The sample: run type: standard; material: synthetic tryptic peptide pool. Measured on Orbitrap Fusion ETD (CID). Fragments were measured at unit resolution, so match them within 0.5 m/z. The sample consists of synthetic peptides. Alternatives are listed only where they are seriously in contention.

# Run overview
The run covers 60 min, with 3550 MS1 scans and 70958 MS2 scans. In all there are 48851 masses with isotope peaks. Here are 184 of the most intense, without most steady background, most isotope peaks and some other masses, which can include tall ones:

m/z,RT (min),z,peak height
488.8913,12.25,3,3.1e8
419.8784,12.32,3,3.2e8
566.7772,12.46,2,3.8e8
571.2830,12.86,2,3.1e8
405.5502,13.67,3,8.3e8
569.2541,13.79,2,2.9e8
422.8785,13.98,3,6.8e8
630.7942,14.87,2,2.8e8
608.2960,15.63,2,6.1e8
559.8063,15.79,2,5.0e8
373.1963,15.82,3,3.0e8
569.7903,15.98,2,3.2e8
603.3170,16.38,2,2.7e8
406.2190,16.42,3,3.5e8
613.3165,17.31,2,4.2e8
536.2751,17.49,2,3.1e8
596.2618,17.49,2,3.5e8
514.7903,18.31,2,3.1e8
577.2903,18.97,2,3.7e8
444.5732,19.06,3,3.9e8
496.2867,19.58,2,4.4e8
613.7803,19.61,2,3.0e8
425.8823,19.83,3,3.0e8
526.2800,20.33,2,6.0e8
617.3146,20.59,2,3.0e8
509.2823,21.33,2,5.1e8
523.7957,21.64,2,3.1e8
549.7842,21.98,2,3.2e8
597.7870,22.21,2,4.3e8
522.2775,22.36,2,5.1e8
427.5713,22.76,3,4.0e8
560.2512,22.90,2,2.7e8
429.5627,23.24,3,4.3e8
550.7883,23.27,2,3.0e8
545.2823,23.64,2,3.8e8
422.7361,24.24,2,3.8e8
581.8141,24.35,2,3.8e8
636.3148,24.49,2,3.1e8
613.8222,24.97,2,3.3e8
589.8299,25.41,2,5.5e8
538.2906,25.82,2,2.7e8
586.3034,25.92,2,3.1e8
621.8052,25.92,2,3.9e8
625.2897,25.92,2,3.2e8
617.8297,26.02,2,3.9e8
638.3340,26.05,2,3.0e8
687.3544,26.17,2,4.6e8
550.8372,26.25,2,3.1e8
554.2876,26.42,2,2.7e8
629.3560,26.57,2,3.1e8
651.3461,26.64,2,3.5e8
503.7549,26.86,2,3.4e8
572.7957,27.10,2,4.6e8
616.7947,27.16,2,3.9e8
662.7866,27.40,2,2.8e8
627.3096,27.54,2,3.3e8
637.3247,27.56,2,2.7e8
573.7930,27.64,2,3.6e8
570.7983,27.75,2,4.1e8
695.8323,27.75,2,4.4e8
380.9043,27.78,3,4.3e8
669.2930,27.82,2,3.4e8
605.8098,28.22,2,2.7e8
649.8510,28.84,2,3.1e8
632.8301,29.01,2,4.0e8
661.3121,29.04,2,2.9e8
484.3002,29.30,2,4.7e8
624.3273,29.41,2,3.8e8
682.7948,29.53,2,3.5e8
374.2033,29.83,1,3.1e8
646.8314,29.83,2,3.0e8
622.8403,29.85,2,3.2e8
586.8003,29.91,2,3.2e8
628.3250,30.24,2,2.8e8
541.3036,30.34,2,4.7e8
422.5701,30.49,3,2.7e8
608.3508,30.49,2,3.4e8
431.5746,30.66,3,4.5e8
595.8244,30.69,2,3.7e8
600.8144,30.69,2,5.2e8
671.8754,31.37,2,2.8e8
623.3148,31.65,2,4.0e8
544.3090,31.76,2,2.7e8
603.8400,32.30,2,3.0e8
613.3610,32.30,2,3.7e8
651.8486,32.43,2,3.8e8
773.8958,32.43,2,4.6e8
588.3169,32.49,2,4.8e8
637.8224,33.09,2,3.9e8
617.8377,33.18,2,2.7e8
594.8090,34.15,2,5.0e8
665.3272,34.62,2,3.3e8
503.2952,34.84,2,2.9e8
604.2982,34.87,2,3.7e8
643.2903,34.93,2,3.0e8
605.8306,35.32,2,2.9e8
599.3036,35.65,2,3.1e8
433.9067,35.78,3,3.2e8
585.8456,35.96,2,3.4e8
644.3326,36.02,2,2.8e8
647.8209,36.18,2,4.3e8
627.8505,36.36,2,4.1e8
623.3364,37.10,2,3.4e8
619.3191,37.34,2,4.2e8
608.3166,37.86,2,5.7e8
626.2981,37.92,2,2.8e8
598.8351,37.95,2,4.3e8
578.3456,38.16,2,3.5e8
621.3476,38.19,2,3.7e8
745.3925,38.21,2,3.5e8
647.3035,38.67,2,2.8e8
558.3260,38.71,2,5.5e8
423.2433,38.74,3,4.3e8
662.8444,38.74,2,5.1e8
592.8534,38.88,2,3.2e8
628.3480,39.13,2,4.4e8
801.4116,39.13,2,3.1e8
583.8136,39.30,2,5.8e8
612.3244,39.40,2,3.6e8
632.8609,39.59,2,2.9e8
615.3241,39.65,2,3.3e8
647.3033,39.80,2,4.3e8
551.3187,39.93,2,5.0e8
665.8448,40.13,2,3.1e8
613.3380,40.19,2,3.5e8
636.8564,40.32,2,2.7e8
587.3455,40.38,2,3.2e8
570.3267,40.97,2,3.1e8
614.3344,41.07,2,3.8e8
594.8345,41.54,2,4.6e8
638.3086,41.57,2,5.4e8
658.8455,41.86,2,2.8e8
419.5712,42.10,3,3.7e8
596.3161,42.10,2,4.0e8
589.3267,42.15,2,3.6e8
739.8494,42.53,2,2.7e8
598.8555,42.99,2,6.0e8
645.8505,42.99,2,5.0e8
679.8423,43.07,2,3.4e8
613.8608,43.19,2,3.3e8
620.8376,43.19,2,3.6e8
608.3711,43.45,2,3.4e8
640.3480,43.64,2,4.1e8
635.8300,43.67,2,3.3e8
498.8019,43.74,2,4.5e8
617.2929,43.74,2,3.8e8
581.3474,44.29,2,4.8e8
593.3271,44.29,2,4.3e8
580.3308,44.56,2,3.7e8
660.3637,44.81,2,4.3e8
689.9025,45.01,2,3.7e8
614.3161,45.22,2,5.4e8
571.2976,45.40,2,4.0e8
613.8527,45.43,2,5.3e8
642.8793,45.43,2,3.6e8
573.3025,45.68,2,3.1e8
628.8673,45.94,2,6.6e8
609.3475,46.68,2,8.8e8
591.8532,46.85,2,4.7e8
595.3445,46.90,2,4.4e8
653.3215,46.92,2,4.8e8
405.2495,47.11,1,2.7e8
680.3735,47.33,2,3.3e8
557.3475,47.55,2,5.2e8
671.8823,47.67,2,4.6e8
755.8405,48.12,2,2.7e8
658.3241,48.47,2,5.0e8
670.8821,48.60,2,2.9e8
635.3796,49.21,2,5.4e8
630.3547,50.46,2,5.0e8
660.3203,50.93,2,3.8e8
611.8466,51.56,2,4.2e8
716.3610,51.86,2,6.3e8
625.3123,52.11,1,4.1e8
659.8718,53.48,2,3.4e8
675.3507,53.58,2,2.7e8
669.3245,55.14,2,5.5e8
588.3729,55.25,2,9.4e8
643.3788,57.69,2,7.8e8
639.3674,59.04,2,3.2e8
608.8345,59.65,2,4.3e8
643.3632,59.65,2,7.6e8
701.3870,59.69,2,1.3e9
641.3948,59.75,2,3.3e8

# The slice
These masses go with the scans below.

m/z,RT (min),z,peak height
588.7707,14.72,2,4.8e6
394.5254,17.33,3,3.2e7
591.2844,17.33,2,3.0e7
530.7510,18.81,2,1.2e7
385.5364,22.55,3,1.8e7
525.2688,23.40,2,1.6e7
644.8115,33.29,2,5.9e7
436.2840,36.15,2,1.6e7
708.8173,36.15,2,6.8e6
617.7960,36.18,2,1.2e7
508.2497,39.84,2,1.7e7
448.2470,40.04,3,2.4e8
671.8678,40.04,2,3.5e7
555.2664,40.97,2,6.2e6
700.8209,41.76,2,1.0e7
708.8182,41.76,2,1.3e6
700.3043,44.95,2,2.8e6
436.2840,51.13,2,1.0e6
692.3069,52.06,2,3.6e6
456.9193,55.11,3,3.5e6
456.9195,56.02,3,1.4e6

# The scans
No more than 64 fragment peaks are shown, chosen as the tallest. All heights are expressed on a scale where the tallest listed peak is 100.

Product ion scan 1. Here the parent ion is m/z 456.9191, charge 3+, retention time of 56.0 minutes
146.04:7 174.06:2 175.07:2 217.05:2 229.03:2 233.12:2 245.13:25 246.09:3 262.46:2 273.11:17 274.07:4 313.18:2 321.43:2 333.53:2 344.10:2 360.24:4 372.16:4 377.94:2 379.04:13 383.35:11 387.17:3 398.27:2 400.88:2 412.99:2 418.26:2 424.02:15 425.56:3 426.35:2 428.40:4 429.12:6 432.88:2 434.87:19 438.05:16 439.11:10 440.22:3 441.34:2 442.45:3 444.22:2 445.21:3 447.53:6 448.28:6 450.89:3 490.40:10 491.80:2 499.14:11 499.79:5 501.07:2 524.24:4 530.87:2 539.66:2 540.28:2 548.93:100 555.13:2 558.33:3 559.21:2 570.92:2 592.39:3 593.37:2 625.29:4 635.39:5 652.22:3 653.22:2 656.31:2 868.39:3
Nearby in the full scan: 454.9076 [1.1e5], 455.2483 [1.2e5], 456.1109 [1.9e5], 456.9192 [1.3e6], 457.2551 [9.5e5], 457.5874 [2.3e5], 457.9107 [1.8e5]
Interpretation: [Delta:H(2)C(2)]-VFVEGWTHLVR
Estimated confidence: toss-up
Labelled peaks:
y9++ 548.93
a2 245.13
y7++ 434.87
b2 273.11
y8++ 499.14
y8-H2O++ 490.40
y4 524.24
b3 372.16
y5 625.29
y3 387.17
b5 558.33
y7 868.39

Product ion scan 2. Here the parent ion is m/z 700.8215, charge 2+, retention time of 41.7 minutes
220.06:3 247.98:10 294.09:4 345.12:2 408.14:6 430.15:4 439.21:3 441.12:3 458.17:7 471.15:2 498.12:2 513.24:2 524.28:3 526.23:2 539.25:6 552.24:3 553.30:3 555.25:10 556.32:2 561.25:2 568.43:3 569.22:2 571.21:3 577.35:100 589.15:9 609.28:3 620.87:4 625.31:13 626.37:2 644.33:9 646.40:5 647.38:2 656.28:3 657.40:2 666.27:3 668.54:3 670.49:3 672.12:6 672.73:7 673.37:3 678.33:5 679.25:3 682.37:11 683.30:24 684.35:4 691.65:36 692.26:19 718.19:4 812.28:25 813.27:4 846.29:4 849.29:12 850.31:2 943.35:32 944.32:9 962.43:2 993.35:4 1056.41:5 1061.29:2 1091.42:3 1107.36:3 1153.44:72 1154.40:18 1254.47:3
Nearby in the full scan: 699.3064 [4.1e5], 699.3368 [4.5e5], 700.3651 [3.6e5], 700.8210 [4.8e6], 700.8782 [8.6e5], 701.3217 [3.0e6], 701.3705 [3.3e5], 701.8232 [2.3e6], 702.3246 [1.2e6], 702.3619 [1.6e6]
Interpretation: C[Carbamidomethyl]SPIMEQFNFK
Estimated confidence: near certain
Labelled peaks:
y9++ 577.35
y9 1153.44
p-H2O++ 691.65
y7 943.35
y6 812.28
y5 683.30
y9 13C 1154.40
y4 555.25
b2 247.98
b5 589.15
y7 13C 944.32
b4 458.17
y3 408.14
y8 1056.41
b7 846.29
b6 718.19
y6 13C 813.27
y2 294.09
y10++ 620.87
a4 430.15
y5 13C 684.35
b8 993.35
b10 1254.47
a2 220.06
y5-NH3 666.27
b9 1107.36
b5-H2O 571.21
b3 345.12
y4 13C 556.32

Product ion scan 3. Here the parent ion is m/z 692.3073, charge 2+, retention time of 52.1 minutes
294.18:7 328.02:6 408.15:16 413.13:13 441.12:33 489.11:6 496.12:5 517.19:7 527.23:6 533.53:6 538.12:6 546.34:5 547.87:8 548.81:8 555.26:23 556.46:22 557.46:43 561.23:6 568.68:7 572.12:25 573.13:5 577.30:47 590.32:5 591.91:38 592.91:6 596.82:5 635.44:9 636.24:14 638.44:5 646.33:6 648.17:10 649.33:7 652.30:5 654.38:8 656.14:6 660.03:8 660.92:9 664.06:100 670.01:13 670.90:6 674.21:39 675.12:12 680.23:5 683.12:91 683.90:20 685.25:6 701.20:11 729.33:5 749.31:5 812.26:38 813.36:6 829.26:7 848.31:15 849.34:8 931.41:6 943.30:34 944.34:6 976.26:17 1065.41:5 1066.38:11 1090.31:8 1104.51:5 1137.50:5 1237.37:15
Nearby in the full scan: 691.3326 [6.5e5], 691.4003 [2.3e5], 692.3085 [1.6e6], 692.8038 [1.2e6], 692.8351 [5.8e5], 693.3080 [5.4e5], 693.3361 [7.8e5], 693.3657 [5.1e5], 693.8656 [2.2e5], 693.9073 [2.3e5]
Compared with scan 2, this peptide measures about 17.03 Da lighter. Recurring here: scan 2's y2, y3, y4, y6, y7 and y9++. Moved by the same mass: scan 2's b3 to 328.02, b4 to 441.12, b5 to 572.12, b6 to 701.20, b7 to 829.26.
Interpretation: C[Pyro-carbamidomethyl]SPIMEQFNFK
Estimated confidence: likely
Labelled peaks:
y9++ 577.30
y6 812.26
y7 943.30
b4 441.12
b5 572.12
y4 555.26
b8 976.26
y3 408.15
b10 1237.37
a4 413.13
b6 701.20
b9 1090.31
y2 294.18
b7 829.26
y6 13C 813.36
y4-NH3 538.12
y7 13C 944.34
b3 328.02
b5 13C 573.13

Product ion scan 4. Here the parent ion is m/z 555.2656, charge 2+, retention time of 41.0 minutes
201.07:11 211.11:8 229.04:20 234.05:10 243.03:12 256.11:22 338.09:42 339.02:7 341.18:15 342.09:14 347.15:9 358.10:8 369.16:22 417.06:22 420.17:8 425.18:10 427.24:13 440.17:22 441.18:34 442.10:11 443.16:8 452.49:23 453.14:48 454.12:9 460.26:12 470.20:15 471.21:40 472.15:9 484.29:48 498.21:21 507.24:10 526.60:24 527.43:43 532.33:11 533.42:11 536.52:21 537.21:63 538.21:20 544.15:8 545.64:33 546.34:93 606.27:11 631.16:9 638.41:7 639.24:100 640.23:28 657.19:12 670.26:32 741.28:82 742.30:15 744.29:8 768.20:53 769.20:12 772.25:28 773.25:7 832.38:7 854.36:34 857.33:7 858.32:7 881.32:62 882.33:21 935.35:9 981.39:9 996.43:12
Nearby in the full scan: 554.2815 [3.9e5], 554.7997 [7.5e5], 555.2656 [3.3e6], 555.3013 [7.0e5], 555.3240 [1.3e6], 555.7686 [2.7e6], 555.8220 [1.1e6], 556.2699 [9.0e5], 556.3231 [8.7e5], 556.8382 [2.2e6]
Interpretation: EVIEDWYR
Estimated confidence: very likely
Labelled peaks:
y4 639.24
p-H2O++ 546.34
y6 881.32
y5 768.20
b4-H2O 453.14
y2 338.09
b4 471.21
y6++ 441.18
y4 13C 640.23
b6 772.25
y6 13C 882.33
b2 229.04
b3 342.09
y5 13C 769.20
a2 201.07
b4 13C 472.15
b4-H2O 13C 454.12
b7 935.35
a6 744.29
b2-H2O 211.11
b6 13C 773.25

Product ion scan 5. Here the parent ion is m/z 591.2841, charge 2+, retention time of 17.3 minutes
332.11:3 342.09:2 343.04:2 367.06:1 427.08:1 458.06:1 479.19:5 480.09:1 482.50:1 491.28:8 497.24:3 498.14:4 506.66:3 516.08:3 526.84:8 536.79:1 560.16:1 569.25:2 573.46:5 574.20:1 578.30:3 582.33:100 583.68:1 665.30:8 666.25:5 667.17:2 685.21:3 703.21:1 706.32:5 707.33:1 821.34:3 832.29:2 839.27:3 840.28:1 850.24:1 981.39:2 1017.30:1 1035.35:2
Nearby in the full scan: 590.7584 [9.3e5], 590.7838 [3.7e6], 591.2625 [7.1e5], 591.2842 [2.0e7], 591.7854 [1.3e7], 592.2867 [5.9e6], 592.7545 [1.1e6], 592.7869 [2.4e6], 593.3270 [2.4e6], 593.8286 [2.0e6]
Interpretation: EAC[Carbamidomethyl]DKVFGQK
Estimated confidence: near certain
Labelled peaks:
p-H2O++ 582.33
y8++ 491.28
y9++ 526.84
y4 479.19
y6 706.32
y7 821.34
y5 578.30
b6-H2O 685.21
y3 332.11
b9 1035.35
b7 850.24
b6 703.21
y4 13C 480.09
y6 13C 707.33

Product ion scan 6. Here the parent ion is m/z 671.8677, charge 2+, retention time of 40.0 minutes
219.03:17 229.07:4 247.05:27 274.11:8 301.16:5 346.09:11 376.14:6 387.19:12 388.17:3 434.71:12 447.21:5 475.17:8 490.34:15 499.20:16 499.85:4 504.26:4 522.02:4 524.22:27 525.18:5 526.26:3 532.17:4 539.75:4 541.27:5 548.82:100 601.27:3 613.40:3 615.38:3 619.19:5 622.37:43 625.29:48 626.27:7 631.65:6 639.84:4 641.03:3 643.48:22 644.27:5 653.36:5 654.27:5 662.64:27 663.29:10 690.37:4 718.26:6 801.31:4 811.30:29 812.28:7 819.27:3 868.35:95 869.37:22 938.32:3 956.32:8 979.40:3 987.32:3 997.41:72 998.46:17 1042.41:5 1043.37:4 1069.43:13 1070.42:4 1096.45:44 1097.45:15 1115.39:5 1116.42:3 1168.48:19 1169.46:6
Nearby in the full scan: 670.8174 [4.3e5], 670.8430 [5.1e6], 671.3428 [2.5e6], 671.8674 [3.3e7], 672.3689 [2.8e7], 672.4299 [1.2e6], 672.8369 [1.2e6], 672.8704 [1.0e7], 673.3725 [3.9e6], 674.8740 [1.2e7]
Interpretation: VFVEGWTHLVR
Estimated confidence: near certain
Labelled peaks:
y9++ 548.82
y7 868.35
y8 997.41
y5 625.29
y9 1096.45
y10++ 622.37
y6 811.30
y4 524.22
p-H2O++ 662.64
b2 247.05
y7 13C 869.37
b10 1168.48
a2 219.03
y8 13C 998.46
y8++ 499.20
y8-H2O++ 490.34
y9 13C 1097.45
b9 1069.43
y3 387.19
y7++ 434.71
b3 346.09
b4 475.17
b8 956.32
y2 274.11
y6 13C 812.28
y5 13C 626.27
b10 13C 1169.46
b6 718.26
y4 13C 525.18
a4 447.21
b7-H2O 801.31
a5 504.26
b2-H2O 229.07
b9 13C 1070.42
b5 532.17
b8-H2O 938.32
y3 13C 388.17
y8-H2O 979.40
b7 819.27

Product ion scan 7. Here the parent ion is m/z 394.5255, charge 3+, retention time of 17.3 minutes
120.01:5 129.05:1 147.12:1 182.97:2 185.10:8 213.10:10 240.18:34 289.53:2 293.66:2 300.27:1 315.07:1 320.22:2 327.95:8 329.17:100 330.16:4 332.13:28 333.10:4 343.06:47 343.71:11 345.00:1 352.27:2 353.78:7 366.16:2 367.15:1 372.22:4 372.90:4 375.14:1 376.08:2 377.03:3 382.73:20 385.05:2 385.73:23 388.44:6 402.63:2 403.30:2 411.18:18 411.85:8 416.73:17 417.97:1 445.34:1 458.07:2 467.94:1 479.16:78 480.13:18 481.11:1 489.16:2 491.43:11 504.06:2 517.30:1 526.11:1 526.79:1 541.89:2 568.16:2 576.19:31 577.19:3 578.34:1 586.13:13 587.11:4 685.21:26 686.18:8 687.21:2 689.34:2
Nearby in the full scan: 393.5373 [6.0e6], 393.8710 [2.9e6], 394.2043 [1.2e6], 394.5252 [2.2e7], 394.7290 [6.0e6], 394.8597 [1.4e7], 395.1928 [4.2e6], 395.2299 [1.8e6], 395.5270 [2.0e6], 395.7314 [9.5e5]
The same neutral mass as scan 5, at another charge and at about the same time. The peaks in common include that scan's y3, y4 and y8++.
Interpretation: EAC[Carbamidomethyl]DKVFGQK
Estimated confidence: near certain
Labelled peaks:
y4 479.16
b3-H2O or b6-H2O++ 343.06
y4++ 240.18
y3 332.13
b6-H2O 685.21
y4 13C 480.13
y7++ 411.18
b7-H2O++ 416.73
b5-H2O 586.13
y8++ 491.43
b6-H2O 13C 686.18
y6++ 353.78
F immonium 120.01
b5-H2O 13C 587.11
b4-H2O 458.07

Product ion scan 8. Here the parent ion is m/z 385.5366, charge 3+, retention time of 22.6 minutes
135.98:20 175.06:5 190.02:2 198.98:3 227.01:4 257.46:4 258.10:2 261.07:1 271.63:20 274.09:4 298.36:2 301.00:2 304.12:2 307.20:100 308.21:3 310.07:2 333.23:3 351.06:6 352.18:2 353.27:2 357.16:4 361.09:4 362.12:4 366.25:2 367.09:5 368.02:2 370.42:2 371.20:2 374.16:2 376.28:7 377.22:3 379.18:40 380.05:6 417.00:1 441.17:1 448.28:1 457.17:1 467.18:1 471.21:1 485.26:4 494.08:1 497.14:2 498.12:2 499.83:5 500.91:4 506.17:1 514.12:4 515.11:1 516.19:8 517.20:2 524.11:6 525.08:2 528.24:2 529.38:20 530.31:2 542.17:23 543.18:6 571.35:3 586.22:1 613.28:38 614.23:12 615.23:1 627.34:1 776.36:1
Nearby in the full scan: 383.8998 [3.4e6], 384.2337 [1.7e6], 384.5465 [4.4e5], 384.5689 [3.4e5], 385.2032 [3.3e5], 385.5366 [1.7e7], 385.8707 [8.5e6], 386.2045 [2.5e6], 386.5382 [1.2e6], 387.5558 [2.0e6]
Interpretation: PGSHYPEIVR
Estimated confidence: near certain
Labelled peaks:
y5++ 307.20
b4 379.18
y5 613.28
b5 542.17
b5++ 271.63
Y immonium 135.98
y9++ 529.38
y5 13C 614.23
y4 516.19
b4 13C 380.05
b5 13C 543.18
y1 175.06
b4-H2O 361.09
y2 274.09
y4 13C 517.20
b4++ 190.02

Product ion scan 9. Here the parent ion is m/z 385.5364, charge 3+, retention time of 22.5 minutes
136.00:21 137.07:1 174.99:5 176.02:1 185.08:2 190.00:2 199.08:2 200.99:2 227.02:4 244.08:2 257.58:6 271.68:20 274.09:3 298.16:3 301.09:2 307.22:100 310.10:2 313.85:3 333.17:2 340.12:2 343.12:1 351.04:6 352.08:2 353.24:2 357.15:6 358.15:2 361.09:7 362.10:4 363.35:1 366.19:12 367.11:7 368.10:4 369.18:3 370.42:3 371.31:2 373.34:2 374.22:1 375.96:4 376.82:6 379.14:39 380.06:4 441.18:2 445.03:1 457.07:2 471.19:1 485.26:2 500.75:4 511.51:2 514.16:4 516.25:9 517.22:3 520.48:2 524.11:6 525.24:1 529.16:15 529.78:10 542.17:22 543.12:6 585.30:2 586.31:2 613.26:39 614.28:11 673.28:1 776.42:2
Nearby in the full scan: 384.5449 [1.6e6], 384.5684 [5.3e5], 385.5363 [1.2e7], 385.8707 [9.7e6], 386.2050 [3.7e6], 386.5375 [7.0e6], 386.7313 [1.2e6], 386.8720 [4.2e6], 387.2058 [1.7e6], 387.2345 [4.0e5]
The same precursor as scan 8 and at about the same time. Shared peaks include that scan's b5, b5++, y1, y2, y4, y5, y5++ and y9++.
Interpretation: PGSHYPEIVR
Estimated confidence: near certain
Labelled peaks:
y5++ 307.22
y5 613.26
b4 379.14
b5 542.17
Y immonium 136.00
b5++ 271.68
y9++ 529.16
y5 13C 614.28
y4 516.25
b4-H2O 361.09
b5 13C 543.12
y1 174.99
y8++ 500.75
b4 13C 380.06
y2 274.09
y4 13C 517.22
b4++ 190.00
y6 776.42

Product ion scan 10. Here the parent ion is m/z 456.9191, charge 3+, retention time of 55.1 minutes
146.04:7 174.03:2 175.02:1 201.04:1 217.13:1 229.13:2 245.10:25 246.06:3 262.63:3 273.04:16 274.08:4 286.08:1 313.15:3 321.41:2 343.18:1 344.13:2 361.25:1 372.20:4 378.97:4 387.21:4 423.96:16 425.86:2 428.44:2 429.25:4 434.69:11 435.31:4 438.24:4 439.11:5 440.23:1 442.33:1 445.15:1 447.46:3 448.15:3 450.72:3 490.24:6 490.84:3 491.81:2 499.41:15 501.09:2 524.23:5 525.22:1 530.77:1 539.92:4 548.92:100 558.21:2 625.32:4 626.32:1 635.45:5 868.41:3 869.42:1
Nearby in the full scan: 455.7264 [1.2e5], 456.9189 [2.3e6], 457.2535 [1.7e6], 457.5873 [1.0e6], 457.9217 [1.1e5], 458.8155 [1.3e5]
Relative to scan 6, the neutral mass is about 26.01 Da heavier. Shared peaks include that scan's y3, y4, y5, y7, y7++, y8++ and y9++. Shifted by that mass: that scan's b2 to 273.04, b3 to 372.20, b5 to 558.21.
Interpretation: [Delta:H(2)C(2)]-VFVEGWTHLVR
Estimated confidence: toss-up
Labelled peaks:
y9++ 548.92
a2 245.10
b2 273.04
y8++ 499.41
y7++ 434.69
y8-H2O++ 490.24
y4 524.23
b3 372.20
y5 625.32
y3 387.21
y4++ 262.63
y7 868.41
y5++ 313.15
b5 558.21
y7 13C 869.42
y5 13C 626.32
y4 13C 525.22

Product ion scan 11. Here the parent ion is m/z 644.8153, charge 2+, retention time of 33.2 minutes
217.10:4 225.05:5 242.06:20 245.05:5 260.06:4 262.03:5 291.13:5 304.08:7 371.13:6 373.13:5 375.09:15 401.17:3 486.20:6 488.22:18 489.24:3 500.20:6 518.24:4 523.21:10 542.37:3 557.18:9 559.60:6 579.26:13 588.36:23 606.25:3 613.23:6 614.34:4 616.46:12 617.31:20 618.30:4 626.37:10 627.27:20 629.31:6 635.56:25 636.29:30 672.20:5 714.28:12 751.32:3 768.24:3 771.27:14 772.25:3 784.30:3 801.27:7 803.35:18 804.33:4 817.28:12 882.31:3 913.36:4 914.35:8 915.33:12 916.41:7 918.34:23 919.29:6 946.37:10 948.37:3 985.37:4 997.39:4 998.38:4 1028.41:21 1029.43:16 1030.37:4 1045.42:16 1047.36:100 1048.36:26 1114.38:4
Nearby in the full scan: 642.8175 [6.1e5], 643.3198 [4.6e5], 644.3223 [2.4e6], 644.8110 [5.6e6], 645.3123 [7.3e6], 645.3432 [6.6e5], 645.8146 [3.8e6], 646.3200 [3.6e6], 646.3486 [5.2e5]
Interpretation: IQEDWELAER
Estimated confidence: near certain
Labelled peaks:
y8 1047.36
y8 13C 1048.36
p-H2O++ 635.56
y7 918.34
y9++ 588.36
y5 617.31
b2 242.06
y6 803.35
y4 488.22
y3 375.09
y9-H2O++ 579.26
b7 914.35
b6 801.27
y2 304.08
b3 371.13
b4 486.20
y7 13C 919.29
b5 672.20
b2-NH3 225.05
y6 13C 804.33
b8 985.37
b9 1114.38
y5 13C 618.30
b6-NH3 784.30
y4 13C 489.24

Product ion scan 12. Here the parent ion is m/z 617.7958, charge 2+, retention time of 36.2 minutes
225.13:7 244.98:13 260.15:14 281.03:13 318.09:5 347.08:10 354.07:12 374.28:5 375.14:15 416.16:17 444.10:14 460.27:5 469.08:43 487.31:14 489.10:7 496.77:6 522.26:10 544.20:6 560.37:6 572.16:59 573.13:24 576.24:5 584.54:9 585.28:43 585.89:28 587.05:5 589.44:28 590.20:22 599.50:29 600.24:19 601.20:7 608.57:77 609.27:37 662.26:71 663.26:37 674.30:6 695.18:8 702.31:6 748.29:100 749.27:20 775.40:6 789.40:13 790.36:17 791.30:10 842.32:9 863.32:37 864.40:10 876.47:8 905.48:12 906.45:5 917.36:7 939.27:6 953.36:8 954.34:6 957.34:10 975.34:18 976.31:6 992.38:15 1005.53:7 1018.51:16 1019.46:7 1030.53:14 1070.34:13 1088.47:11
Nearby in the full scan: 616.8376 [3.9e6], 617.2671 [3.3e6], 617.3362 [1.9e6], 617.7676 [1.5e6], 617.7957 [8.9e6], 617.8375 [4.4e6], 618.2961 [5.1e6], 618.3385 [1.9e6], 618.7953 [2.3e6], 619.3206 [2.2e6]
Interpretation: ELEDPEFDIK
Estimated confidence: near certain
Labelled peaks:
y6 748.29
p-H2O++ 608.57
b4-H2O 469.08
y7 863.32
y6 13C 749.27
b8 975.34
y3 375.14
y8 992.38
y2 260.15
b9-H2O 1070.34
b3-H2O 354.07
b9 or y9-NH3 1088.47
y7 13C 864.40
b8-H2O 957.34
y4 522.26
b7-H2O 842.32
b6-H2O 695.18
b2-H2O 225.13
b8 13C 976.31
y9-H2O++ 544.20
y8++ 496.77

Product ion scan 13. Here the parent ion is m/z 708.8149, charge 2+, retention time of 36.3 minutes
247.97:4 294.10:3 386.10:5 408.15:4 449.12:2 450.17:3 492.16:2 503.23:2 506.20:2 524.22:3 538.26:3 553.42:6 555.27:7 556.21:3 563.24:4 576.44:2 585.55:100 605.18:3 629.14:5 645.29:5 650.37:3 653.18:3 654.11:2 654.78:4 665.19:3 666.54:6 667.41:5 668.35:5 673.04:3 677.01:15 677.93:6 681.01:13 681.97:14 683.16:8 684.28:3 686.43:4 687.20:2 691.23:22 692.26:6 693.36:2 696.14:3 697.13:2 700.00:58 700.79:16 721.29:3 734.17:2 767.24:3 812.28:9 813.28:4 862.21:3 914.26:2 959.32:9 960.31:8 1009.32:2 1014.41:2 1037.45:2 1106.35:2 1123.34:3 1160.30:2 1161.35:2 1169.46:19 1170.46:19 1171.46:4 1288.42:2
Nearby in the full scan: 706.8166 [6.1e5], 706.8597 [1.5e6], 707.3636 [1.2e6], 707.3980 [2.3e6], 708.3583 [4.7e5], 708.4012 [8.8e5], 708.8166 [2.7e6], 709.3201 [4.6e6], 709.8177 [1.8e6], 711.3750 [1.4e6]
Relative to scan 2, this peptide measures about 15.99 Da heavier. Recurring here: that scan's b2, y2, y3, y4 and y6. Shifted by that mass: scan 2's b5 to 605.18, b6 to 734.17, b7 to 862.21, b8 to 1009.32, b9 to 1123.34.
Interpretation: C[Carbamidomethyl]SPIM[Oxidation]EQFNFK
Estimated confidence: near certain
Labelled peaks:
y9++ 585.55
p-H2O++ 700.00
y9 1169.46
y7 959.32
y6 812.28
y4 555.27
y6 13C 813.28
b2 247.97
y3 408.15
y4 13C 556.21
b5 605.18
y4-NH3 538.26
b7 862.21
b9 1123.34
y2 294.10
b8 1009.32
b9-NH3 1106.35
b6 734.17

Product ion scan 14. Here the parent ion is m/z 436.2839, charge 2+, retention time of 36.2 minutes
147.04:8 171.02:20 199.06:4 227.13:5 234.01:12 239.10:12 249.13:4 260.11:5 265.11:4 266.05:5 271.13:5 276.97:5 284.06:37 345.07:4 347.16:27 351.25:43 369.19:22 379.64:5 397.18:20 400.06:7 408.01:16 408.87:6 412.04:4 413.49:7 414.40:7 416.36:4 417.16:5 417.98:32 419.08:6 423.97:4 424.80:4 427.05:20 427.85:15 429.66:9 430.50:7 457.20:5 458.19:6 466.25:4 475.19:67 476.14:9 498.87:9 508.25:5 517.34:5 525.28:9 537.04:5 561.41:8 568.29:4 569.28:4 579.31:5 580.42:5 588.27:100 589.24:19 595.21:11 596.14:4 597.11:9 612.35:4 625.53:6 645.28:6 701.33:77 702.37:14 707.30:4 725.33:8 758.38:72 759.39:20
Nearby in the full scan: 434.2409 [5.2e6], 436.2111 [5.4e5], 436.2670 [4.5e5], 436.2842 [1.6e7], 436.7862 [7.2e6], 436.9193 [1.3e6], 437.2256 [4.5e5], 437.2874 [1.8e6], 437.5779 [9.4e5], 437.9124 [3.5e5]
Interpretation: LGLIQSIK
Estimated confidence: near certain
Labelled peaks:
y5 588.27
y6 701.33
y7 758.38
y4 475.19
y6++ 351.25
b3 284.06
y3 347.16
a4 369.19
y7 13C 759.39
p-H2O++ 427.05
b2 171.02
b4 397.18
y5 13C 589.24
y6 13C 702.37
b6-NH3 595.21
y4 13C 476.14
b5 525.28
b7 725.33
y1 147.04
y4-NH3 458.19
y2 260.11
y4-H2O 457.20
b5-NH3 508.25
y7++ 379.64
b3-H2O 266.05
b7-H2O 707.30
b6 612.35
b6-NH3 13C 596.14

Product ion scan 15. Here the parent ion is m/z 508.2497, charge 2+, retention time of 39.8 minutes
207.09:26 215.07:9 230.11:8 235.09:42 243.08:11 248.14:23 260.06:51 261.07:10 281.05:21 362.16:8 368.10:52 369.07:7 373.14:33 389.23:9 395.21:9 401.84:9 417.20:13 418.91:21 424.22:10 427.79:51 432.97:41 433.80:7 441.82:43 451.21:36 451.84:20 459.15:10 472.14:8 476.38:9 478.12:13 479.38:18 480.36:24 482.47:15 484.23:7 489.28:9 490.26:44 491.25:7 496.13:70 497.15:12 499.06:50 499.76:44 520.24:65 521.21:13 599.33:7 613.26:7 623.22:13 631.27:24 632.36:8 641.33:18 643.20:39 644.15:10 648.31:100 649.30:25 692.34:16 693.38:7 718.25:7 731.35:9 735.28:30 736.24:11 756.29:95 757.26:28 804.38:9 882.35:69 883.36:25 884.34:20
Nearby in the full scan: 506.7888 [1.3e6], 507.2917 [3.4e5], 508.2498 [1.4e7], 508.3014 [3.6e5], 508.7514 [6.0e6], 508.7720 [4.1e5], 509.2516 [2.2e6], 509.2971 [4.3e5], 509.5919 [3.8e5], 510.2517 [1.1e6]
Interpretation: MKIFQSFD
Estimated confidence: near certain
Labelled peaks:
b5 648.31
y6 756.29
y4 496.13
b7 882.35
b4 520.24
y3 368.10
b2 260.06
p-H2O++ 499.06
b7++ 441.82
y5 643.20
b3 373.14
b6 735.28
y6 13C 757.26
b7 13C 883.36
b5 13C 649.30
b5-NH3 631.27
y2 281.05
y7 884.34
y4-H2O 478.12
b4 13C 521.21
y4 13C 497.15
b2-NH3 243.08
b6 13C 736.24
y5 13C 644.15
b5-NH3 13C 632.36
b6-NH3 718.25
y3 13C 369.07

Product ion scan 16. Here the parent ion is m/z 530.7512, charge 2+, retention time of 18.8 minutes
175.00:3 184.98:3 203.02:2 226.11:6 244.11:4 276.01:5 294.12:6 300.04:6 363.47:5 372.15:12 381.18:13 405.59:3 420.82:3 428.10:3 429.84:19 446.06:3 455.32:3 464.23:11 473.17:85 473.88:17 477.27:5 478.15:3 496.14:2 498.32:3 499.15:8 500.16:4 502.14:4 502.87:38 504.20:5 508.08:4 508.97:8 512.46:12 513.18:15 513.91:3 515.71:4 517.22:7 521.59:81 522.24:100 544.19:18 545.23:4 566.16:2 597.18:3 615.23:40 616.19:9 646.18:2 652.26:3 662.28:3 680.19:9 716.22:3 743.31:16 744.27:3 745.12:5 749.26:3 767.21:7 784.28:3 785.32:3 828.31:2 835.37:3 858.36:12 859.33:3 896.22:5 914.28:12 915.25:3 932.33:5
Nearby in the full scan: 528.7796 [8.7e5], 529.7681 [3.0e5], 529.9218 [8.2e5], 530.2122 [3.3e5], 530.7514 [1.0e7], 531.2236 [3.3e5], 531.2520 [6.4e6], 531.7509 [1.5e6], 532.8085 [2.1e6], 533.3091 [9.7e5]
Interpretation: DSDKAYSFK
Estimated confidence: near certain
Labelled peaks:
y8++ 473.17
p-H2O++ 521.59
y5 615.23
y7++ 429.84
y4 544.19
y6 743.31
y3 381.18
y7 858.36
y6++ 372.15
b8 914.28
y8-H2O++ 464.23
b6 680.19
y5 13C 616.19
b5-H2O 499.15
b7 767.21
b5 517.22
b3-H2O 300.04
y2 294.12
b8-H2O 896.22
y4 13C 545.23
b4 446.06
b8 13C 915.25
b4-H2O 428.10
b7-H2O 749.26
y7 13C 859.33
y5-H2O 597.18
y6 13C 744.27
b2-H2O 184.98
b6-H2O 662.28
a6 652.26
a2 175.00
b2 203.02

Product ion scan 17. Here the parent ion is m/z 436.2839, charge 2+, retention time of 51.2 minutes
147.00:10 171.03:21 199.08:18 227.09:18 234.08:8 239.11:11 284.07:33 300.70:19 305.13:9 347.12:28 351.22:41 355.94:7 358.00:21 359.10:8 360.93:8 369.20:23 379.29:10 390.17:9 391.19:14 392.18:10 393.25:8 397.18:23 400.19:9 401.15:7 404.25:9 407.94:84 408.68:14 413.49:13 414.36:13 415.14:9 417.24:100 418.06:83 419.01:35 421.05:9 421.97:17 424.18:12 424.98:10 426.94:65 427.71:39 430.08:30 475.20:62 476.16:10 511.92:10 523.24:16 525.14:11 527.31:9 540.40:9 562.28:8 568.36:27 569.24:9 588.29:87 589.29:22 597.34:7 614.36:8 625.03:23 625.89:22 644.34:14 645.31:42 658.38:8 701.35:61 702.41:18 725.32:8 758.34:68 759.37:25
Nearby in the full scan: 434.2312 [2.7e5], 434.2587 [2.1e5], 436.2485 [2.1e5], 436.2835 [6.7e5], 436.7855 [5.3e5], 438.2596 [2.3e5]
Same precursor as scan 14, but 15 min later. Recurring here: that scan's b7, y1, y3, y4, y5, y6, y6++ and y7.
Interpretation: LGLIQSIK
Estimated confidence: near certain
Labelled peaks:
y5 588.29
y7 758.34
p-H2O++ 426.94
y4 475.20
y6 701.35
y6++ 351.22
b3 284.07
y3 347.12
y7 13C 759.37
b4 397.18
y5 13C 589.29
b2 171.03
y6 13C 702.41
y1 147.00
y4 13C 476.16
b7 725.32

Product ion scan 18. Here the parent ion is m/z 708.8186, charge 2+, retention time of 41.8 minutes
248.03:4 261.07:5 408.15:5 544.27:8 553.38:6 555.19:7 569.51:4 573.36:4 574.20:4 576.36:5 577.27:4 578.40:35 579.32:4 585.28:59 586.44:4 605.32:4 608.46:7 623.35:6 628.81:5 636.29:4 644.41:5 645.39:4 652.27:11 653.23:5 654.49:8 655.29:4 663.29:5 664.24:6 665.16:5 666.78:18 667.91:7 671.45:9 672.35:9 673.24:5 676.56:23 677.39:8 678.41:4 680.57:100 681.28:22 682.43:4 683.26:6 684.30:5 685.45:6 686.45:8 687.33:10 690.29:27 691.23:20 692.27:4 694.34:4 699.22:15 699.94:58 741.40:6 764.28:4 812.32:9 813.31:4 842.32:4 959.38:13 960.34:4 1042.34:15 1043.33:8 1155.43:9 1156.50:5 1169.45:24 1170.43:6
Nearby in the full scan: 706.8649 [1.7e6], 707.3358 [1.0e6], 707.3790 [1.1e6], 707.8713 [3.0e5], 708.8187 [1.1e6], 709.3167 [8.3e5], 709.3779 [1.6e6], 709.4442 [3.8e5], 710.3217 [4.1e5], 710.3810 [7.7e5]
The same precursor as scan 13, but 6 min later. The peaks in common include scan 13's b2, b5, y3, y4, y6, y7, y9 and y9++.
Interpretation: C[Carbamidomethyl]SPIM[Oxidation]EQFNFK
Estimated confidence: near certain
Labelled peaks:
y9++ 585.28
p-H2O++ 699.94
y9 1169.45
y7 959.38
y6 812.32
y4 555.19
y9 13C 1170.43
y5 683.26
y3 408.15
y10++ 628.81
y7 13C 960.34
b5 605.32
y6 13C 813.31
b2 248.03

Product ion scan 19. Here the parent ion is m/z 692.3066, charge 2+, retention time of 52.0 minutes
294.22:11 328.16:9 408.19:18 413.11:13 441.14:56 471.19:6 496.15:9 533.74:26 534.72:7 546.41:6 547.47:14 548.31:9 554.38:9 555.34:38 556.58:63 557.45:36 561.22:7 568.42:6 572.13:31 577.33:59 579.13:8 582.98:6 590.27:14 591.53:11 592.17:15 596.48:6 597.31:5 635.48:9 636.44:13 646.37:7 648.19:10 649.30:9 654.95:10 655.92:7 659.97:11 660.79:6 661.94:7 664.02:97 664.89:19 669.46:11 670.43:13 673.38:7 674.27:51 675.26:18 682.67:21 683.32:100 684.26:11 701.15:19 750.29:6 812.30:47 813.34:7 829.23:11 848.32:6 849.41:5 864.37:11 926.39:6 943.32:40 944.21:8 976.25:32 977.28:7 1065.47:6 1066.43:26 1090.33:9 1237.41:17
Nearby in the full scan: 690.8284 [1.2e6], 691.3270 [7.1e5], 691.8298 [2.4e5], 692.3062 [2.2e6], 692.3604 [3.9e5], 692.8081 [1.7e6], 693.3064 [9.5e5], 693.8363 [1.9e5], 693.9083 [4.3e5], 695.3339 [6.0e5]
Against scan 2, this peptide measures about 17.03 Da lighter. Recurring here: that scan's y2, y3, y4, y6, y7 and y9++. Shifted by that mass: scan 2's b3 to 328.16, b4 to 441.14, b5 to 572.13, b6 to 701.15, b7 to 829.23.
Interpretation: C[Pyro-carbamidomethyl]SPIMEQFNFK
Estimated confidence: likely
Labelled peaks:
y9++ 577.33
b4 441.14
y6 812.30
y7 943.32
y4 555.34
b8 976.25
b5 572.13
b6 701.15
y3 408.19
b10 1237.41
a4 413.11
b7 829.23
y2 294.22
b3 328.16
b9 1090.33
y7 13C 944.21
y6 13C 813.34
b8 13C 977.28
y7-NH3 926.39

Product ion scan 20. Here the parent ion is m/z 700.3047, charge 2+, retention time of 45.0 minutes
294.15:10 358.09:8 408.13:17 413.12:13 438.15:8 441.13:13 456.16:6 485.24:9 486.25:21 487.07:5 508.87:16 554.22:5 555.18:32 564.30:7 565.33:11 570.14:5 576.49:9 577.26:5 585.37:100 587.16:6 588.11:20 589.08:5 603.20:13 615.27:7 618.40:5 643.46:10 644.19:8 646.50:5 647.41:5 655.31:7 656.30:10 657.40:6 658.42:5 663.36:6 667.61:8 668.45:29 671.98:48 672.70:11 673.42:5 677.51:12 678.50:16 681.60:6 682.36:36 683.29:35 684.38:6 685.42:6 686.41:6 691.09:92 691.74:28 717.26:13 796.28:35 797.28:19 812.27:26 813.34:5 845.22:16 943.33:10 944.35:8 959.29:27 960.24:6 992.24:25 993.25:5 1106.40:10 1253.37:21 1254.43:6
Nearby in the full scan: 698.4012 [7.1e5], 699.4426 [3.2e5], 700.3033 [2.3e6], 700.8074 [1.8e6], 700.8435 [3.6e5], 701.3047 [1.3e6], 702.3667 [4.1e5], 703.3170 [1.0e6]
Compared with scan 13, this peptide measures about 17.02 Da lighter. Shared peaks include that scan's y2, y3, y4, y6, y7 and y9++. Shifted by that mass: scan 13's b5 to 588.11, b6 to 717.26, b7 to 845.22, b8 to 992.24, b9 to 1106.40.
Interpretation: C[Pyro-carbamidomethyl]SPIM[Oxidation]EQFNFK
Estimated confidence: likely
Labelled peaks:
y9++ 585.37
p-H2O++ 691.09
y5 683.29
y4 555.18
y7 959.29
y6 812.27
b8 992.24
b10 1253.37
b5 588.11
y3 408.13
b7 845.22
b6 717.26
a4 413.12
b4 441.13
y2 294.15
b9 1106.40
b10 13C 1254.43
y5 13C 684.38
y7 13C 960.24
b8 13C 993.25
y6 13C 813.34
b5-H2O 570.14
b5 13C 589.08

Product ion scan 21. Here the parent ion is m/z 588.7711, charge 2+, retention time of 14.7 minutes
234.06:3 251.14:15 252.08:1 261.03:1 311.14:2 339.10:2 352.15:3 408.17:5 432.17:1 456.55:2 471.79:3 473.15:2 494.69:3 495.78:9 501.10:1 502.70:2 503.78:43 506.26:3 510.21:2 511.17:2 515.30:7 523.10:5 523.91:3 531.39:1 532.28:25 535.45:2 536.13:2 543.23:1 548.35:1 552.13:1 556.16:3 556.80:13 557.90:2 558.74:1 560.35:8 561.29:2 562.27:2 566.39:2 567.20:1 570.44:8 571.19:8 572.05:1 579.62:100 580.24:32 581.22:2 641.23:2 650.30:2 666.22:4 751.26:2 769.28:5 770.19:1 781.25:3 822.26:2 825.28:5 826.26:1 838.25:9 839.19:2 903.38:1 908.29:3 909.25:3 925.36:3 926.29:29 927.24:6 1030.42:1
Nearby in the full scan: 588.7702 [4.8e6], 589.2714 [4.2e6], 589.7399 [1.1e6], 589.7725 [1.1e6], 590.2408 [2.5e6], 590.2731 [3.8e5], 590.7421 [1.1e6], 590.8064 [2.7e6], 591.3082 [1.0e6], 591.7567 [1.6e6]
Interpretation: IHTC[Carbamidomethyl]EKPYE
Estimated confidence: near certain
Labelled peaks:
p-H2O++ 579.62
y7 926.29
y8++ 532.28
b2 251.14
y7 13C 927.24
y6 825.28
y3 408.17
b6 769.28
b2-NH3 234.06
y7-NH3 909.25
y7-H2O 908.29
b3 352.15
y4 536.13
b5 641.23
y2 311.14
y6 13C 826.26
b6 13C 770.19

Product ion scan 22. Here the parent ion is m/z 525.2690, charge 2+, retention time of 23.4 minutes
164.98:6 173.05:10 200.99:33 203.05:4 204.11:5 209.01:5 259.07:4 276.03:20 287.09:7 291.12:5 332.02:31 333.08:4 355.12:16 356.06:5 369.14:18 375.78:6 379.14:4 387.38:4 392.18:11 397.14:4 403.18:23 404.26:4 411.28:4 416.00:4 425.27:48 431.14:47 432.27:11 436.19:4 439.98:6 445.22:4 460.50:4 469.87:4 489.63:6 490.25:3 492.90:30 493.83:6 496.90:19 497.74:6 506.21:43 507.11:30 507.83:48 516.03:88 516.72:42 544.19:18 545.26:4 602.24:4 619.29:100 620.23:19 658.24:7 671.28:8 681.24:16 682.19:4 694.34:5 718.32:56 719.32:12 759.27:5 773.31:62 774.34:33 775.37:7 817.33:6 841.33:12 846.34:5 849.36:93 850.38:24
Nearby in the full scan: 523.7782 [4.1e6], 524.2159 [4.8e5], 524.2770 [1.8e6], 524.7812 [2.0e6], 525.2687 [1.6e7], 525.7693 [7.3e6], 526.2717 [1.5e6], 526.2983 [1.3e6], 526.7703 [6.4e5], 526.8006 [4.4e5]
Interpretation: AEMVINTSGK
Estimated confidence: near certain
Labelled peaks:
y6 619.29
y8 849.36
p-H2O++ 516.03
y7 718.32
y8++ 425.27
b4 431.14
y5 506.21
b2 200.99
b3 332.02
y8 13C 850.38
a4 403.18
y6 13C 620.23
b5 544.19
y7 13C 719.32
y4 392.18
b4 13C 432.27
a2 173.05
b6 658.24
y9++ 489.63
y3 291.12
b8 846.34
y2 204.11
b7 759.27
y6-NH3 602.24
b5 13C 545.26

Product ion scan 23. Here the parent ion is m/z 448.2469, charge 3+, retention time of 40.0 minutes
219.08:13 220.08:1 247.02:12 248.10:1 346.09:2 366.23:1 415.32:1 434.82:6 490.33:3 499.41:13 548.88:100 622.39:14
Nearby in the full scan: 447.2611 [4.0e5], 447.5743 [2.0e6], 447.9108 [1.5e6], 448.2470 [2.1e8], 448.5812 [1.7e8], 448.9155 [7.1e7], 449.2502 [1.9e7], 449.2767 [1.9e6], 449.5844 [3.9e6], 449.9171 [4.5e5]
Same neutral mass as scan 6, in a different charge state and at about the same time. Shared peaks include scan 6's b2, y7++, y8++, y9++ and y10++.
Interpretation: VFVEGWTHLVR
Estimated confidence: very likely
Labelled peaks:
y9++ 548.88
y10++ 622.39
y8++ 499.41
a2 219.08
b2 247.02
y7++ 434.82
y8-H2O++ 490.33

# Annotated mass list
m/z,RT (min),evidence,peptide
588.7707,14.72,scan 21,IHTC[Carbamidomethyl]EKPYE
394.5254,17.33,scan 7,EAC[Carbamidomethyl]DKVFGQK
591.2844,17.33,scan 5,EAC[Carbamidomethyl]DKVFGQK
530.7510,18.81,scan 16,DSDKAYSFK
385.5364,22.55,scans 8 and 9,PGSHYPEIVR
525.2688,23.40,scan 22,AEMVINTSGK
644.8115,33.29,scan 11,IQEDWELAER
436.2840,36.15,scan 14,LGLIQSIK
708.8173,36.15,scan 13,C[Carbamidomethyl]SPIM[Oxidation]EQFNFK
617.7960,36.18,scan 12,ELEDPEFDIK
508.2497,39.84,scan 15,MKIFQSFD
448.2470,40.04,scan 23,VFVEGWTHLVR
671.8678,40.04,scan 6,VFVEGWTHLVR
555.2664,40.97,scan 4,EVIEDWYR
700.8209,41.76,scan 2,C[Carbamidomethyl]SPIMEQFNFK
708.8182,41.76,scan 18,C[Carbamidomethyl]SPIM[Oxidation]EQFNFK
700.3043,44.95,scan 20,C[Pyro-carbamidomethyl]SPIM[Oxidation]EQFNFK (uncertain)
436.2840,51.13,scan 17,LGLIQSIK
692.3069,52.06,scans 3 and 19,C[Pyro-carbamidomethyl]SPIMEQFNFK (uncertain)
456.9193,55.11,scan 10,[Delta:H(2)C(2)]-VFVEGWTHLVR (uncertain)
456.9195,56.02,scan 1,[Delta:H(2)C(2)]-VFVEGWTHLVR (uncertain)